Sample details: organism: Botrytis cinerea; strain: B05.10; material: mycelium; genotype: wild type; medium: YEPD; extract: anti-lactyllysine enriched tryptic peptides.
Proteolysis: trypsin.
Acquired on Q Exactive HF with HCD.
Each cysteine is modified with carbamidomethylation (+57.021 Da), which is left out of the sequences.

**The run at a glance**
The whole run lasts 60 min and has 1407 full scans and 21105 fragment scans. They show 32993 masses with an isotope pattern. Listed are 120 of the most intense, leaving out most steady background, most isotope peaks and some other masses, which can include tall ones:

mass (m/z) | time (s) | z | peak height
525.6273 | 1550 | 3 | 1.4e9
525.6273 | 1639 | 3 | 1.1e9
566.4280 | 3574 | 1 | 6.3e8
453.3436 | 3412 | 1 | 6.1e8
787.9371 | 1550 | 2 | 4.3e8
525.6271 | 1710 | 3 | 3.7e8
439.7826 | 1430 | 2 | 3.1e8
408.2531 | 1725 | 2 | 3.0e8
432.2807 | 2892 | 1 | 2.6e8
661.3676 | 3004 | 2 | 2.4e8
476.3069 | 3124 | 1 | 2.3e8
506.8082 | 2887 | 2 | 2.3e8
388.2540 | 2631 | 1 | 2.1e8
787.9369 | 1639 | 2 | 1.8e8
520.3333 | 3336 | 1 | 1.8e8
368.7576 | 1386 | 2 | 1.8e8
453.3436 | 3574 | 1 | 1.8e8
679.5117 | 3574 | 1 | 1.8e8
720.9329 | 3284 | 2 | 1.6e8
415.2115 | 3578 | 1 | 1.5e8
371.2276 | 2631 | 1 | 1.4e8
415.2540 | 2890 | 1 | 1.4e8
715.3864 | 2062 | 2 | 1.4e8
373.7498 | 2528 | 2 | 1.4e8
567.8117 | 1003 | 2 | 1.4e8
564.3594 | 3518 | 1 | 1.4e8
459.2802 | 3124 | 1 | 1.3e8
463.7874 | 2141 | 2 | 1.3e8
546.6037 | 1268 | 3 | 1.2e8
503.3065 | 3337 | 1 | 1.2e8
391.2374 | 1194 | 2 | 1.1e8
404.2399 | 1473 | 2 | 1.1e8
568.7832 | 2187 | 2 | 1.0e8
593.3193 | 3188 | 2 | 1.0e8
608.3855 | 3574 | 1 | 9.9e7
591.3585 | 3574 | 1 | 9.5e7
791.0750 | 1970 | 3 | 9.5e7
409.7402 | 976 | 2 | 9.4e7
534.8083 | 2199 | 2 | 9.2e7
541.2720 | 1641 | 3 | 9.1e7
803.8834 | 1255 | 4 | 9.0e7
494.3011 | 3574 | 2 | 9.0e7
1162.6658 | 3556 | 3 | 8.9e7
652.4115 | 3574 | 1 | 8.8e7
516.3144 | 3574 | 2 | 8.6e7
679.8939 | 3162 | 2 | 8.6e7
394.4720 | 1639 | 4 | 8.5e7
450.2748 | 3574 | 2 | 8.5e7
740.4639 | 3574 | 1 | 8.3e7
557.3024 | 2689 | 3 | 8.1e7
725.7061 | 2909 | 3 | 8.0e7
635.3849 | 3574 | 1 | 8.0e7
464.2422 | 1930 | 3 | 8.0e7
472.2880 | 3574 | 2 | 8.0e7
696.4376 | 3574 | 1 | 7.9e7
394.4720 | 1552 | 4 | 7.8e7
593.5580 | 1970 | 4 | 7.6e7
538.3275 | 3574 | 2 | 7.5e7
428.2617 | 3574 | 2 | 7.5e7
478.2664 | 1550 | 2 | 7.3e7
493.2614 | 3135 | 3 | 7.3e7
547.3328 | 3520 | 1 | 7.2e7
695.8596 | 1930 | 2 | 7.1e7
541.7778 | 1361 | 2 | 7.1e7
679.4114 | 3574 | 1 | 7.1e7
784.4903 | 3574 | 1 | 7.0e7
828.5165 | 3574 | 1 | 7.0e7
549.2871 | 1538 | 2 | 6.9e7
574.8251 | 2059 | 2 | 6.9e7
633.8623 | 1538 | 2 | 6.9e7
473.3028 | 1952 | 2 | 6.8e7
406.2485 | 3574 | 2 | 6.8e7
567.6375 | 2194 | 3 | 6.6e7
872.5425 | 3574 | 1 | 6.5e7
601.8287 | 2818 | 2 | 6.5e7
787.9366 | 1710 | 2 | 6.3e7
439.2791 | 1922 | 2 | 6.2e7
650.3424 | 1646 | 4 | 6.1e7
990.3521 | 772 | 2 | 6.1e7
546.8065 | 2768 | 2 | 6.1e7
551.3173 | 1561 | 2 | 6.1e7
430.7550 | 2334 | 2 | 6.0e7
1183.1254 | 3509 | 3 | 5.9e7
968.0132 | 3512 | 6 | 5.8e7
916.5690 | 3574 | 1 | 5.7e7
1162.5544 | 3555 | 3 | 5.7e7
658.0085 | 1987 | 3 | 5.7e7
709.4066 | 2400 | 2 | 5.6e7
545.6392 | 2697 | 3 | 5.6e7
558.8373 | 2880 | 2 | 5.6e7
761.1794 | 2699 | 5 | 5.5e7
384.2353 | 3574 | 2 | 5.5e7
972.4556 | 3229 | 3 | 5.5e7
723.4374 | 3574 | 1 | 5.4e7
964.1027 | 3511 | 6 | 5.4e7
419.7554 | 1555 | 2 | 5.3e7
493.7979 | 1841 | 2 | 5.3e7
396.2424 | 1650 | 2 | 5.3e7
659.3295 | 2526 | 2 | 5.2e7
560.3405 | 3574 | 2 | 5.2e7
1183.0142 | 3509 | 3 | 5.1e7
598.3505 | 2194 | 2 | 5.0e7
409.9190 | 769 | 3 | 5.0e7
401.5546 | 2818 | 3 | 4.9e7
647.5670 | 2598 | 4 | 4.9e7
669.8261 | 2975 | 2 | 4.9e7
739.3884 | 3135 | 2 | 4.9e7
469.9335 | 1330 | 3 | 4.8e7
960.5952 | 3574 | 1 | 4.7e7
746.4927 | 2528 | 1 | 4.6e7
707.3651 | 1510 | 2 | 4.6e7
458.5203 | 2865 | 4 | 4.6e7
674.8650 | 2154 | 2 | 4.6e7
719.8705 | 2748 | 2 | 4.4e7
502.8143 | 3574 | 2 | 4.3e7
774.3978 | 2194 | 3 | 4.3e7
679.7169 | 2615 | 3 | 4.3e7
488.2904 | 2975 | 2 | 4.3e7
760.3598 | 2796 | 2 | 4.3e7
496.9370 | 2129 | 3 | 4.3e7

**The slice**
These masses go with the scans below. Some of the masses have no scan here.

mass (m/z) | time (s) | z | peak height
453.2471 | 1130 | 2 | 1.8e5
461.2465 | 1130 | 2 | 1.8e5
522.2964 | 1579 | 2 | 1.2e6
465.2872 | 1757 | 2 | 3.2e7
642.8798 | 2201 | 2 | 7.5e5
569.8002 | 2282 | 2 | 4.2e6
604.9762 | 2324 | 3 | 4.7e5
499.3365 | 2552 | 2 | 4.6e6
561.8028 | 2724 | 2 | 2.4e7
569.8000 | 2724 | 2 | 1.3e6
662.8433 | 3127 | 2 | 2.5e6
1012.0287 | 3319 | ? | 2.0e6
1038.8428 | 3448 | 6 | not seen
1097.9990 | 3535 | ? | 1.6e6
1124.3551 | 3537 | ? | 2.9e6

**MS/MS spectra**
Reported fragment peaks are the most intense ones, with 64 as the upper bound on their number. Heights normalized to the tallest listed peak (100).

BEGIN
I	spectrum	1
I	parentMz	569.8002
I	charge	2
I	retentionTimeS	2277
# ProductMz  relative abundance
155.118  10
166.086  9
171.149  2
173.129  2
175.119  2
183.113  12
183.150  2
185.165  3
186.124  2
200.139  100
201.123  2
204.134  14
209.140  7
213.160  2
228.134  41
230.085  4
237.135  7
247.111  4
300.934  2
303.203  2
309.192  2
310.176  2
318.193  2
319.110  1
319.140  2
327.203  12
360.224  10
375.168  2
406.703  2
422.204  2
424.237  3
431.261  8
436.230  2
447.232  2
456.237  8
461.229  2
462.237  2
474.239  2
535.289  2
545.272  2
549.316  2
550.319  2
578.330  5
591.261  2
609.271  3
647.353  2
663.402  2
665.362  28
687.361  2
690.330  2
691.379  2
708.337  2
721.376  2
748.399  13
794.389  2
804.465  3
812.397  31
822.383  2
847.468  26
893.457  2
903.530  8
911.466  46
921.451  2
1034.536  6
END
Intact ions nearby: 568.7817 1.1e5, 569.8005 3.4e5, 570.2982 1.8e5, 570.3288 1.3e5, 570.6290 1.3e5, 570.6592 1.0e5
Peptide: NIVM[Oxidation]SFAGVGK
Confidence in the match: confident
Other candidates: none in contention
Peak labels: 204.13 [y2] | 303.20 [y3] | 360.22 [y4] | 431.26 [y5] | 578.33 [y6] | 665.36 [y7] | 812.40 [y8] | 406.70 [y8^2] | 911.47 [y9] | 456.24 [y9^2] | 228.13 [b2] | 327.20 [b3] | 474.24 [b4] | 708.34 [b6] | 186.12 [y2-H2O] | 647.35 [y7-H2O] | 748.40 [y8-CH4SO] | 794.39 [y8-H2O] | 847.47 [y9-CH4SO] | 893.46 [y9-H2O] | 424.24 [y9-CH4SO^2] | 447.23 [y9-H2O^2] | 309.19 [b3-H2O] | 310.18 [b3-NH3] | 690.33 [b6-H2O] | 200.14 [a2] | 185.17 [internal IV-CO] | 213.16 [internal IV] | 247.11 [internal VM[Oxidation]]

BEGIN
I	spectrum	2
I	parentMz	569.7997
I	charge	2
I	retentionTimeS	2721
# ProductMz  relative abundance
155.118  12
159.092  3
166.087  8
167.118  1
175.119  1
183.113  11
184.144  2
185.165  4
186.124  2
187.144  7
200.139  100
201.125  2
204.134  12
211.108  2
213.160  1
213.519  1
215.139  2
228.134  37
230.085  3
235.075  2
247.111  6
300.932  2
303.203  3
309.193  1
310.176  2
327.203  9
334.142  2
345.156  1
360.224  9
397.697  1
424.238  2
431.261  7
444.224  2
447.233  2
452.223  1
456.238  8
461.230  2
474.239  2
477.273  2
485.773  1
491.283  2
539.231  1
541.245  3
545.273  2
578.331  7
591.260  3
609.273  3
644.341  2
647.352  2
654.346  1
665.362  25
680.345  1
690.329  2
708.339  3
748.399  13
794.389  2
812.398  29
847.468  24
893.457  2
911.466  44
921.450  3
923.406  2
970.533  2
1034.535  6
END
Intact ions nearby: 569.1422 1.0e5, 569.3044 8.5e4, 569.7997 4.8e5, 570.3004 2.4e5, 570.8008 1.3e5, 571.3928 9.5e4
Same precursor as scan 1, but 7 min later. Shared peaks include that scan's y3, y4, y5, y6, y7, y8, y9 and y9^2.
Peptide: NIVM[Oxidation]SFAGVGK
Confidence in the match: confident
Other candidates: none in contention
Peak labels: 204.13 [y2] | 303.20 [y3] | 360.22 [y4] | 431.26 [y5] | 578.33 [y6] | 665.36 [y7] | 812.40 [y8] | 911.47 [y9] | 456.24 [y9^2] | 228.13 [b2] | 327.20 [b3] | 474.24 [b4] | 708.34 [b6] | 186.12 [y2-H2O] | 647.35 [y7-H2O] | 748.40 [y8-CH4SO] | 794.39 [y8-H2O] | 397.70 [y8-H2O^2] | 847.47 [y9-CH4SO] | 893.46 [y9-H2O] | 424.24 [y9-CH4SO^2] | 447.23 [y9-H2O^2] | 211.11 [b2-NH3] | 309.19 [b3-H2O] | 310.18 [b3-NH3] | 644.34 [b6-CH4SO] | 690.33 [b6-H2O] | 200.14 [a2] | 680.35 [a6] | 185.17 [internal IV-CO] | 213.16 [internal IV] | 235.08 [internal M[Oxidation]S] | 247.11 [internal VM[Oxidation]] | 334.14 [internal VM[Oxidation]S]

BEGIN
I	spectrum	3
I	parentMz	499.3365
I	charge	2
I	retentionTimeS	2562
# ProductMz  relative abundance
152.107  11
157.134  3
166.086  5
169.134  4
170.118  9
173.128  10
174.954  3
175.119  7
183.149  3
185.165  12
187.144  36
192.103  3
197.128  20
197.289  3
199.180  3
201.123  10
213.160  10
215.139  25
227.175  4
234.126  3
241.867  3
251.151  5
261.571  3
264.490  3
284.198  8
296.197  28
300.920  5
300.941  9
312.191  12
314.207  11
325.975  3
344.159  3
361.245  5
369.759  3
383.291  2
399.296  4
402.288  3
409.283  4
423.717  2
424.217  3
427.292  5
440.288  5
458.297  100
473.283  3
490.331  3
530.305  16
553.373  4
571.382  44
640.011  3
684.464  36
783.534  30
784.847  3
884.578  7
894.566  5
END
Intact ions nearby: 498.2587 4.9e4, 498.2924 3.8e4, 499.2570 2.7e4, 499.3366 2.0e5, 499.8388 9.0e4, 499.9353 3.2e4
Peptide: LTVLLPK[hydroxyisobutyryl]K
Confidence in the match: fairly confident
Other candidates: none in contention
Peak labels: 361.25 [y2] | 458.30 [y3] | 571.38 [y4] | 684.46 [y5] | 783.53 [y6] | 884.58 [y7] | 215.14 [b2] | 314.21 [b3] | 427.29 [b4] | 440.29 [y3-H2O] | 553.37 [y4-H2O] | 197.13 [b2-H2O] | 296.20 [b3-H2O] | 409.28 [b4-H2O] | 187.14 [a2] | 399.30 [a4] | 490.33 [precursor-H2O^2] | 173.13 [internal TV-CO] | 185.17 [internal VL-CO] | 199.18 [internal LL-CO] | 201.12 [internal TV] | 213.16 [internal VL] | 227.18 [internal LL] | 284.20 [internal PK[hydroxyisobutyryl]-CO] | 312.19 [internal PK[hydroxyisobutyryl]]

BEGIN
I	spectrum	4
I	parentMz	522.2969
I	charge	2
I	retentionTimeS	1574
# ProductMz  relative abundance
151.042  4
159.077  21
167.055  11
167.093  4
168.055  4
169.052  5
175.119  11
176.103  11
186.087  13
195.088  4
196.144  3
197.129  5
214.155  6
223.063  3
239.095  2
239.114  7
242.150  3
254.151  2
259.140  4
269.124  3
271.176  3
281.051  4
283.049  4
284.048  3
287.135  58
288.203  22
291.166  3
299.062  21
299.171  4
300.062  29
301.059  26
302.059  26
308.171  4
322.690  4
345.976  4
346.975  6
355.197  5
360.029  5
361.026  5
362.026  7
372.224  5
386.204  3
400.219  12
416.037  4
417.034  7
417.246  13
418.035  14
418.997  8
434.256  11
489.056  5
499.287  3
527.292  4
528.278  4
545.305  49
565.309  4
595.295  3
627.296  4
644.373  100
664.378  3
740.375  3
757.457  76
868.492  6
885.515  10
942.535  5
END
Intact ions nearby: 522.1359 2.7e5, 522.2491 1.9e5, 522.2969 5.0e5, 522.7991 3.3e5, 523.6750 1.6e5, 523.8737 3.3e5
Peptide: TGQIVQELR
Confidence in the match: confident
Other candidates: none in contention
Peak labels: 175.12 [y1] | 288.20 [y2] | 417.25 [y3] | 545.31 [y4] | 644.37 [y5] | 322.69 [y5^2] | 757.46 [y6] | 885.52 [y7] | 942.54 [y8] | 159.08 [b2] | 287.14 [b3] | 400.22 [b4] | 499.29 [b5] | 271.18 [y2-NH3] | 527.29 [y4-H2O] | 528.28 [y4-NH3] | 868.49 [y7-NH3] | 434.26 [y7-H2O^2] | 269.12 [b3-H2O] | 259.14 [a3] | 372.22 [a4] | 186.09 [internal GQ] | 214.16 [internal QI-CO] | 242.15 [internal QI] | 299.17 [internal GQI]

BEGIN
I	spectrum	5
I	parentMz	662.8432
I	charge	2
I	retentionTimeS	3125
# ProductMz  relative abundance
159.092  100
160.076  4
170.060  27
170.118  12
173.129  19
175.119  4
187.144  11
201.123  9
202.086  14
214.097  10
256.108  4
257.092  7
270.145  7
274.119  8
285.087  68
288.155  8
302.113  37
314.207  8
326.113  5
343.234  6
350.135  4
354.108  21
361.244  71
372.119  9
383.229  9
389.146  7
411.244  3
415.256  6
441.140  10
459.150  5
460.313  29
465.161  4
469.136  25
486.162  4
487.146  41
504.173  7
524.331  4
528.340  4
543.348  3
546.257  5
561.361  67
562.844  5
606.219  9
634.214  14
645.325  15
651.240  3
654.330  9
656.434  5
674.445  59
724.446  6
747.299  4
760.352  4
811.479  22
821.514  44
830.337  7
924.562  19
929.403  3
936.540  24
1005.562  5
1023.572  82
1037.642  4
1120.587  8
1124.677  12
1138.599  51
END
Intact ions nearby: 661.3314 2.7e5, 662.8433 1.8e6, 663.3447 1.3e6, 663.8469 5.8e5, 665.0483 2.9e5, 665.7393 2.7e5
Peptide: WDSDFLTVKK[hydroxyisobutyryl]
Confidence in the match: leaning
Other candidates: WDSDFLTVK[hydroxyisobutyryl]K (doubtful)
Positional isomers that this scan does not fully resolve.
Peak labels (best match): 361.24 [y2] | 460.31 [y3] | 561.36 [y4] | 674.45 [y5] | 821.51 [y6] | 936.54 [y7] | 1023.57 [y8] | 1138.60 [y9] | 302.11 [b2] | 389.15 [b3] | 504.17 [b4] | 651.24 [b5] | 343.23 [y2-H2O] | 543.35 [y4-H2O] | 656.43 [y5-H2O] | 1005.56 [y8-H2O] | 1120.59 [y9-H2O] | 486.16 [b4-H2O] | 274.12 [a2] | 654.33 [precursor-NH3^2] | 173.13 [internal TV-CO] | 201.12 [internal TV] | 314.21 [internal LTV] | 350.14 [internal SDF] | 465.16 [internal DSDF] | 159.09 [imm(W)]

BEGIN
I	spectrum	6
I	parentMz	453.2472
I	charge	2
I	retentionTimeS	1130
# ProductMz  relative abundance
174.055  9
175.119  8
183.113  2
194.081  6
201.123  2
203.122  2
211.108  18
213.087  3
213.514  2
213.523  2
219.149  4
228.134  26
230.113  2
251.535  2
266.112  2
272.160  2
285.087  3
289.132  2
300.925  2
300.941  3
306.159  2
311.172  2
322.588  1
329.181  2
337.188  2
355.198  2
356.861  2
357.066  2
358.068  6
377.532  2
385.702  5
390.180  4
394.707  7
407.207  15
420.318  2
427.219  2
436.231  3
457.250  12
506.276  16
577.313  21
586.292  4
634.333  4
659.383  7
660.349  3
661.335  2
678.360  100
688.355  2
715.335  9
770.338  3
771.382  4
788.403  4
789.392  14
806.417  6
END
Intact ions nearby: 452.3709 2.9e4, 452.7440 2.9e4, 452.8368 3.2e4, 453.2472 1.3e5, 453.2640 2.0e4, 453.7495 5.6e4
Peptide: VQTAVTMR
Confidence in the match: confident
Other candidates: none in contention
Peak labels: 175.12 [y1] | 306.16 [y2] | 407.21 [y3] | 506.28 [y4] | 577.31 [y5] | 678.36 [y6] | 806.42 [y7] | 228.13 [b2] | 329.18 [b3] | 289.13 [y2-NH3] | 390.18 [y3-NH3] | 660.35 [y6-H2O] | 661.34 [y6-NH3] | 788.40 [y7-H2O] | 789.39 [y7-NH3] | 394.71 [y7-H2O^2] | 211.11 [b2-NH3] | 311.17 [b3-H2O] | 183.11 [internal VT-H2O] | 201.12 [internal VT] | 230.11 [internal QT] | 272.16 [internal TAV]

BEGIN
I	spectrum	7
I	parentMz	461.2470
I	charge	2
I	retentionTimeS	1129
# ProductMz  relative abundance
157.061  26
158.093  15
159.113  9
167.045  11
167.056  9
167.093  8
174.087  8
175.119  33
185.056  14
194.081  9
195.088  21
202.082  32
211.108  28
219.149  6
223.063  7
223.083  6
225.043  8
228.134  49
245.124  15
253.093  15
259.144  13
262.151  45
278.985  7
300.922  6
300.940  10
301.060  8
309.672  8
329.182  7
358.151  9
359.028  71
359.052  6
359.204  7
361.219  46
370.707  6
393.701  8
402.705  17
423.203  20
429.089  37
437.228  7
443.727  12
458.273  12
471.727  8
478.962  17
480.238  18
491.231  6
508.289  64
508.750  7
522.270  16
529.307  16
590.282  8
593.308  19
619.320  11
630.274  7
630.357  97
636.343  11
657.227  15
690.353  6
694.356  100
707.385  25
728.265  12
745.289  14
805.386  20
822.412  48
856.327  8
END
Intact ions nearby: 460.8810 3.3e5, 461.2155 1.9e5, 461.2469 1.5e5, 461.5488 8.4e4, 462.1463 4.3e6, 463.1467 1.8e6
Compared with scan 6, this peptide measures about 16.00 Da heavier. The peaks in common include scan 6's b2, b3 and y1. Moved by the same mass: scan 6's y3 to 423.20, y4 to 522.27, y5 to 593.31, y6 to 694.36, y7 to 822.41.
Peptide: VQTAVTM[Oxidation]R
Confidence in the match: confident
Other candidates: none in contention
Peak labels: 175.12 [y1] | 423.20 [y3] | 522.27 [y4] | 593.31 [y5] | 694.36 [y6] | 822.41 [y7] | 228.13 [b2] | 329.18 [b3] | 158.09 [y1-NH3] | 359.20 [y3-CH4SO] | 458.27 [y4-CH4SO] | 529.31 [y5-CH4SO] | 630.36 [y6-CH4SO] | 805.39 [y7-NH3] | 402.71 [y7-H2O^2] | 211.11 [b2-NH3]
Probable second peptide in the scan: SNYGHDAQFVSR, 3+, precursor 460.88. Ions: 202.08 [b2] | 262.15 [y2] | 361.22 [y3] | 508.29 [y4] | 636.34 [y5] | 707.39 [y6] | 745.29 [b7]

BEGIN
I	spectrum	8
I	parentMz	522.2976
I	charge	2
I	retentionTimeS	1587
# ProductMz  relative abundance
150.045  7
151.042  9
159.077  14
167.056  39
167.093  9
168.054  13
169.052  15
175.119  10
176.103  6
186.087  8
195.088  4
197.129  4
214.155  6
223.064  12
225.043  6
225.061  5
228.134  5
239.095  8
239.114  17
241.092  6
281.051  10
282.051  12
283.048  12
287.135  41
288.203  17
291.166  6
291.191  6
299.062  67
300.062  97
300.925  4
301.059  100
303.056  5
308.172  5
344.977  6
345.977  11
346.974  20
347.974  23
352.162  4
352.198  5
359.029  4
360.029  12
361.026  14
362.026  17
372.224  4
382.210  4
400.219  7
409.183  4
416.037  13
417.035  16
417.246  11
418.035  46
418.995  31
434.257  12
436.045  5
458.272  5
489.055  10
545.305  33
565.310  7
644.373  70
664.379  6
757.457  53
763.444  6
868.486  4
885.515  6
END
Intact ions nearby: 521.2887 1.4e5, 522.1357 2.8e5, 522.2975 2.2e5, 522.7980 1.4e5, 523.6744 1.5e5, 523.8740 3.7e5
The same precursor as scan 4 and at about the same time. Shared peaks include that scan's b4, y1, y2, y3, y4, y5, y6 and y7.
Peptide: TGQIVQELR
Confidence in the match: confident
Other candidates: none in contention
Peak labels: 175.12 [y1] | 288.20 [y2] | 417.25 [y3] | 545.31 [y4] | 644.37 [y5] | 757.46 [y6] | 885.52 [y7] | 159.08 [b2] | 287.14 [b3] | 400.22 [b4] | 868.49 [y7-NH3] | 434.26 [y7-H2O^2] | 382.21 [b4-H2O] | 372.22 [a4]

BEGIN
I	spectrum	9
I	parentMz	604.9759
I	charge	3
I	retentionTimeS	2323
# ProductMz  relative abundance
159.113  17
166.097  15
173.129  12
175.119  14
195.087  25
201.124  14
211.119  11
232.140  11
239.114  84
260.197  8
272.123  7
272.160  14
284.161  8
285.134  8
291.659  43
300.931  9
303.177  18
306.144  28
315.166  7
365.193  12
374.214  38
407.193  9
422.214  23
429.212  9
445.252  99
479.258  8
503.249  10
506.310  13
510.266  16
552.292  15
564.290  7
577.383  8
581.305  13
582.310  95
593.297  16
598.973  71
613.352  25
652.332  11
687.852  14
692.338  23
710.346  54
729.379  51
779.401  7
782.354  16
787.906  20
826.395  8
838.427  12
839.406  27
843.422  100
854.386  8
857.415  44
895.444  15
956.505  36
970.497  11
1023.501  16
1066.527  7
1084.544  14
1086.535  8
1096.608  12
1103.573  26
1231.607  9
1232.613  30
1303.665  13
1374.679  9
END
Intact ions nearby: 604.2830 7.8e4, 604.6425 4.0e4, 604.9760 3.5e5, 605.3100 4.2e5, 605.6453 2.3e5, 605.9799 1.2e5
Peptide: HTSLAAEFINFHAAAGR
Confidence in the match: confident
Other candidates: none in contention
Peak labels: 175.12 [y1] | 232.14 [y2] | 303.18 [y3] | 374.21 [y4] | 445.25 [y5] | 582.31 [y6] | 291.66 [y6^2] | 729.38 [y7] | 365.19 [y7^2] | 843.42 [y8] | 422.21 [y8^2] | 956.51 [y9] | 1103.57 [y10] | 552.29 [y10^2] | 1232.61 [y11] | 1303.67 [y12] | 652.33 [y12^2] | 1374.68 [y13] | 687.85 [y13^2] | 787.91 [y15^2] | 838.43 [y16^2] | 239.11 [b2] | 510.27 [b5] | 581.31 [b6] | 710.35 [b7] | 857.42 [b8] | 429.21 [b8^2] | 970.50 [b9] | 1084.54 [b10] | 1231.61 [b11] | 826.40 [y8-NH3] | 692.34 [b7-H2O] | 839.41 [b8-H2O] | 1066.53 [b10-H2O] | 211.12 [a2] | 598.97 [precursor-H2O^3] | 173.13 [internal SL-CO] | 201.12 [internal SL] | 272.12 [internal AAE] | 272.16 [internal SLA] | 285.13 [internal FH]

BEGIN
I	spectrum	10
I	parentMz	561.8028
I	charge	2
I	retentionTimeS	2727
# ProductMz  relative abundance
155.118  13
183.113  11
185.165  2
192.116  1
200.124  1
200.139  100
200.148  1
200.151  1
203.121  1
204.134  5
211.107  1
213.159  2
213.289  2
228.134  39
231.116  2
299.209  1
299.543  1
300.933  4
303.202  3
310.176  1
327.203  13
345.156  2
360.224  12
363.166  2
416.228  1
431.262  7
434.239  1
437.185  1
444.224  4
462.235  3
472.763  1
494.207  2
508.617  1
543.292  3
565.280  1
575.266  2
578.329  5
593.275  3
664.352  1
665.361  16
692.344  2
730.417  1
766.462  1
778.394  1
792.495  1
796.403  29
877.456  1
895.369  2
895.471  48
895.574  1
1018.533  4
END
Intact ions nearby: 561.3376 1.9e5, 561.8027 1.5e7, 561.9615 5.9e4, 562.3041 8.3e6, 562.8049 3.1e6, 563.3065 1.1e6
Compared with scan 2, this peptide measures about 15.99 Da lighter. Recurring here: that scan's b2, b3, y2, y3, y4, y5, y6 and y7. Moved by the same mass: that scan's b6 to 692.34, y8 to 796.40, y9 to 895.47.
Peptide: NIVMSFAGVGK
Confidence in the match: confident
Other candidates: none in contention
Peak labels: 204.13 [y2] | 303.20 [y3] | 360.22 [y4] | 431.26 [y5] | 578.33 [y6] | 665.36 [y7] | 796.40 [y8] | 895.47 [y9] | 228.13 [b2] | 327.20 [b3] | 692.34 [b6] | 778.39 [y8-H2O] | 877.46 [y9-H2O] | 211.11 [b2-NH3] | 310.18 [b3-NH3] | 200.14 [a2] | 299.21 [a3] | 664.35 [a6] | 185.17 [internal IV-CO] | 203.12 [internal VM-CO] | 213.16 [internal IV] | 231.12 [internal VM] | 363.17 [internal SFAG] | 437.19 [internal MSFA]

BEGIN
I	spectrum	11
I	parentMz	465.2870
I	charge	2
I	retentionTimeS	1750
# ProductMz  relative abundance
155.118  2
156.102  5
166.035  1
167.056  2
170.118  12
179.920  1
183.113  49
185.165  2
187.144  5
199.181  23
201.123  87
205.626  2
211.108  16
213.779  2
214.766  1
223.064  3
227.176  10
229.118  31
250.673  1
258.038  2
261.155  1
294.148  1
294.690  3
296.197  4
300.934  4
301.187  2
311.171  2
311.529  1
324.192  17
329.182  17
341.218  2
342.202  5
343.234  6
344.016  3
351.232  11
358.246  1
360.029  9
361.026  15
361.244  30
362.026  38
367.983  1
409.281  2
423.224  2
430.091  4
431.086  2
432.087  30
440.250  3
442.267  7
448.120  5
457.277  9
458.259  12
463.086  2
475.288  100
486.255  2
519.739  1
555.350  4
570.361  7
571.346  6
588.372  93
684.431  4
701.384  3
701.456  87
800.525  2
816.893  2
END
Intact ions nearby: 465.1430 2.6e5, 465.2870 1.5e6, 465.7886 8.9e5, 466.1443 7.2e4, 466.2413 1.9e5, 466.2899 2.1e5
Peptide: EVLLNK[hydroxyisobutyryl]K
Confidence in the match: tentative
Other candidates: EVILNK[hydroxyisobutyryl]K (tentative); EVLLNKK[hydroxyisobutyryl] (doubtful)
Peak labels (best match): 361.24 [y2] | 475.29 [y3] | 588.37 [y4] | 294.69 [y4^2] | 701.46 [y5] | 351.23 [y5^2] | 800.53 [y6] | 229.12 [b2] | 342.20 [b3] | 343.23 [y2-H2O] | 457.28 [y3-H2O] | 458.26 [y3-NH3] | 570.36 [y4-H2O] | 571.35 [y4-NH3] | 684.43 [y5-NH3] | 211.11 [b2-H2O] | 324.19 [b3-H2O] | 201.12 [a2] | 199.18 [internal LL-CO] | 227.18 [internal LL] | 301.19 [internal NK[hydroxyisobutyryl]-CO] | 329.18 [internal NK[hydroxyisobutyryl]] | 341.22 [internal LLN] | 442.27 [internal LNK[hydroxyisobutyryl]] | 555.35 [internal LLNK[hydroxyisobutyryl]]

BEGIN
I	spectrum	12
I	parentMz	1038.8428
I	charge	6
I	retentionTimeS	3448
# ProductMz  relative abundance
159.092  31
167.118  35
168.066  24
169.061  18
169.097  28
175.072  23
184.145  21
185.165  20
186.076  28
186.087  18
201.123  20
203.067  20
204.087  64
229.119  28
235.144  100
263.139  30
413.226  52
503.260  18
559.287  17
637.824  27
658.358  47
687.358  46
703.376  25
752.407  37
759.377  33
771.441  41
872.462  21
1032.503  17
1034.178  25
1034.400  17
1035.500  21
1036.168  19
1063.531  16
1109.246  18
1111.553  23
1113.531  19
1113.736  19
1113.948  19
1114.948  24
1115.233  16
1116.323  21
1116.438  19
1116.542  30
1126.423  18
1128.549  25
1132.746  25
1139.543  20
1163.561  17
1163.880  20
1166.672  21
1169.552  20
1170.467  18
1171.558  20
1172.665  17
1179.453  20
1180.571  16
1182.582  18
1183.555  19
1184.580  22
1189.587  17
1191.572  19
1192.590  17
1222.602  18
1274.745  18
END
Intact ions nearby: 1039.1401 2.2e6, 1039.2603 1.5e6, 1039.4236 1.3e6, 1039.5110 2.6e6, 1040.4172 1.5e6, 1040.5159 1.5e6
Peptide: no confident match

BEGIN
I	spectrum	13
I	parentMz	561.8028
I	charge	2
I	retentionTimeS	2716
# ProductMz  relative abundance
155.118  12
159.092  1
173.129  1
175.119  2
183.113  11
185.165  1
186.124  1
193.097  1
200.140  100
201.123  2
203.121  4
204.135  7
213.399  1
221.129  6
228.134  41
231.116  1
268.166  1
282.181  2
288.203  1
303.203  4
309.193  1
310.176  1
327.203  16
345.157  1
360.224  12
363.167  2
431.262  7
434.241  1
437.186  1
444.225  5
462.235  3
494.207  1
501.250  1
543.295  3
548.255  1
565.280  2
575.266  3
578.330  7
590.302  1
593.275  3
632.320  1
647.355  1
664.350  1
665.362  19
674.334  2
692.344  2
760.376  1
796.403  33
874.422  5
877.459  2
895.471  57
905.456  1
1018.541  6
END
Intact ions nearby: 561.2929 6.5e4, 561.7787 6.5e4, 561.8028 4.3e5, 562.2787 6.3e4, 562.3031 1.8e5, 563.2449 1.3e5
The same precursor as scan 10 and at about the same time. Recurring here: scan 10's y2, y3, y4, y5, y6, y7, y8 and y9.
Peptide: NIVMSFAGVGK
Confidence in the match: confident
Other candidates: none in contention
Peak labels: 204.14 [y2] | 303.20 [y3] | 360.22 [y4] | 431.26 [y5] | 578.33 [y6] | 665.36 [y7] | 796.40 [y8] | 895.47 [y9] | 228.13 [b2] | 327.20 [b3] | 692.34 [b6] | 186.12 [y2-H2O] | 647.36 [y7-H2O] | 877.46 [y9-H2O] | 309.19 [b3-H2O] | 310.18 [b3-NH3] | 674.33 [b6-H2O] | 200.14 [a2] | 664.35 [a6] | 203.12 [internal VM-CO] | 231.12 [internal VM] | 363.17 [internal SFAG] | 437.19 [internal MSFA]

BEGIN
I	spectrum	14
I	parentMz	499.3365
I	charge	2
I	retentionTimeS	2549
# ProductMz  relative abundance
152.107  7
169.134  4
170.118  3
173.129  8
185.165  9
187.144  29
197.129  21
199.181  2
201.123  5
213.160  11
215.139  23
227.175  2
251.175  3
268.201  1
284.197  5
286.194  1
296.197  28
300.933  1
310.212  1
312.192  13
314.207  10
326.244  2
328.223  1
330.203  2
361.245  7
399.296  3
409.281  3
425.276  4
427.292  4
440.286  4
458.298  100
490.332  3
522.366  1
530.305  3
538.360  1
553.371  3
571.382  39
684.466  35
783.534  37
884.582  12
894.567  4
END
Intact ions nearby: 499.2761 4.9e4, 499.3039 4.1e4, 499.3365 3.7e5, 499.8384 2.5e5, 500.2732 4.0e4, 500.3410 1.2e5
Same precursor as scan 3 and at about the same time. Recurring here: that scan's b3, b4, y2, y3, y4, y5, y6 and y7.
Peptide: LTVLLPK[hydroxyisobutyryl]K
Confidence in the match: fairly confident
Other candidates: none in contention
Peak labels: 361.25 [y2] | 458.30 [y3] | 571.38 [y4] | 286.19 [y4^2] | 684.47 [y5] | 783.53 [y6] | 884.58 [y7] | 215.14 [b2] | 314.21 [b3] | 427.29 [b4] | 440.29 [y3-H2O] | 553.37 [y4-H2O] | 197.13 [b2-H2O] | 296.20 [b3-H2O] | 409.28 [b4-H2O] | 522.37 [b5-H2O] | 187.14 [a2] | 399.30 [a4] | 490.33 [precursor-H2O^2] | 173.13 [internal TV-CO] | 185.17 [internal VL-CO] | 199.18 [internal LL-CO] | 201.12 [internal TV] | 213.16 [internal VL] | 227.18 [internal LL] | 284.20 [internal PK[hydroxyisobutyryl]-CO] | 312.19 [internal PK[hydroxyisobutyryl]] | 326.24 [internal VLL] | 425.28 [internal LPK[hydroxyisobutyryl]] | 538.36 [internal LLPK[hydroxyisobutyryl]]

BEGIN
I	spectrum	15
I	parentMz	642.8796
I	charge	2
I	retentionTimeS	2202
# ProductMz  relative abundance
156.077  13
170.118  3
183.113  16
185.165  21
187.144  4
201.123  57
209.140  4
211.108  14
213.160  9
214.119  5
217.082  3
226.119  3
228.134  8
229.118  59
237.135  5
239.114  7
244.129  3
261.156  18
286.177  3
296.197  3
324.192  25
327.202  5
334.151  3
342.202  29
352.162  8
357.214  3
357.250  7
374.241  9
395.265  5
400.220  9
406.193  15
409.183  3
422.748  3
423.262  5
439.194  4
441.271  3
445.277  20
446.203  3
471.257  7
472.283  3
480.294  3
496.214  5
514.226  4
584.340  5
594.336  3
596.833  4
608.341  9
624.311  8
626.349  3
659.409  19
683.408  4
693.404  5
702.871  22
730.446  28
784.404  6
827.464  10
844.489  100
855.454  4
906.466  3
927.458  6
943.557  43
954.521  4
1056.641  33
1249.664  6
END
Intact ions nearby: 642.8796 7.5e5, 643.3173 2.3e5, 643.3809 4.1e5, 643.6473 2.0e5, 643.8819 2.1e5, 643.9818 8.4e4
Peptide: EVLVNAK[hydroxyisobutyryl]ALNK
Confidence in the match: fairly confident
Other candidates: none in contention
Peak labels: 261.16 [y2] | 374.24 [y3] | 445.28 [y4] | 659.41 [y5] | 730.45 [y6] | 844.49 [y7] | 422.75 [y7^2] | 943.56 [y8] | 472.28 [y8^2] | 1056.64 [y9] | 229.12 [b2] | 342.20 [b3] | 441.27 [b4] | 626.35 [b6] | 244.13 [y2-NH3] | 357.21 [y3-NH3] | 827.46 [y7-NH3] | 211.11 [b2-H2O] | 324.19 [b3-H2O] | 423.26 [b4-H2O] | 608.34 [b6-H2O] | 201.12 [a2] | 185.17 [internal VL-CO] | 213.16 [internal VL] | 214.12 [internal VN] | 228.13 [internal LN] | 286.18 [internal AK[hydroxyisobutyryl]] | 327.20 [internal LVN] | 400.22 [internal NAK[hydroxyisobutyryl]] | 471.26 [internal NAK[hydroxyisobutyryl]A]

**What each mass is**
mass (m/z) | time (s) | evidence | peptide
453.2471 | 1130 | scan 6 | VQTAVTMR
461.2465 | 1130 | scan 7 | VQTAVTM[Oxidation]R
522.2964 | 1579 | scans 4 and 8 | TGQIVQELR
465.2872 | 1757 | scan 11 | EVLLNK[hydroxyisobutyryl]K (site uncertain)
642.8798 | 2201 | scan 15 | EVLVNAK[hydroxyisobutyryl]ALNK
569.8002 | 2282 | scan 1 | NIVM[Oxidation]SFAGVGK
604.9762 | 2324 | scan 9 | HTSLAAEFINFHAAAGR
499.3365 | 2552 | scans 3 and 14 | LTVLLPK[hydroxyisobutyryl]K
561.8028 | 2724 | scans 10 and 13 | NIVMSFAGVGK
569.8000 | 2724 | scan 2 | NIVM[Oxidation]SFAGVGK
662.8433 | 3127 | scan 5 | WDSDFLTVKK[hydroxyisobutyryl] (site uncertain)
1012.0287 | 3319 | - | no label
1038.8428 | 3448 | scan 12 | no label
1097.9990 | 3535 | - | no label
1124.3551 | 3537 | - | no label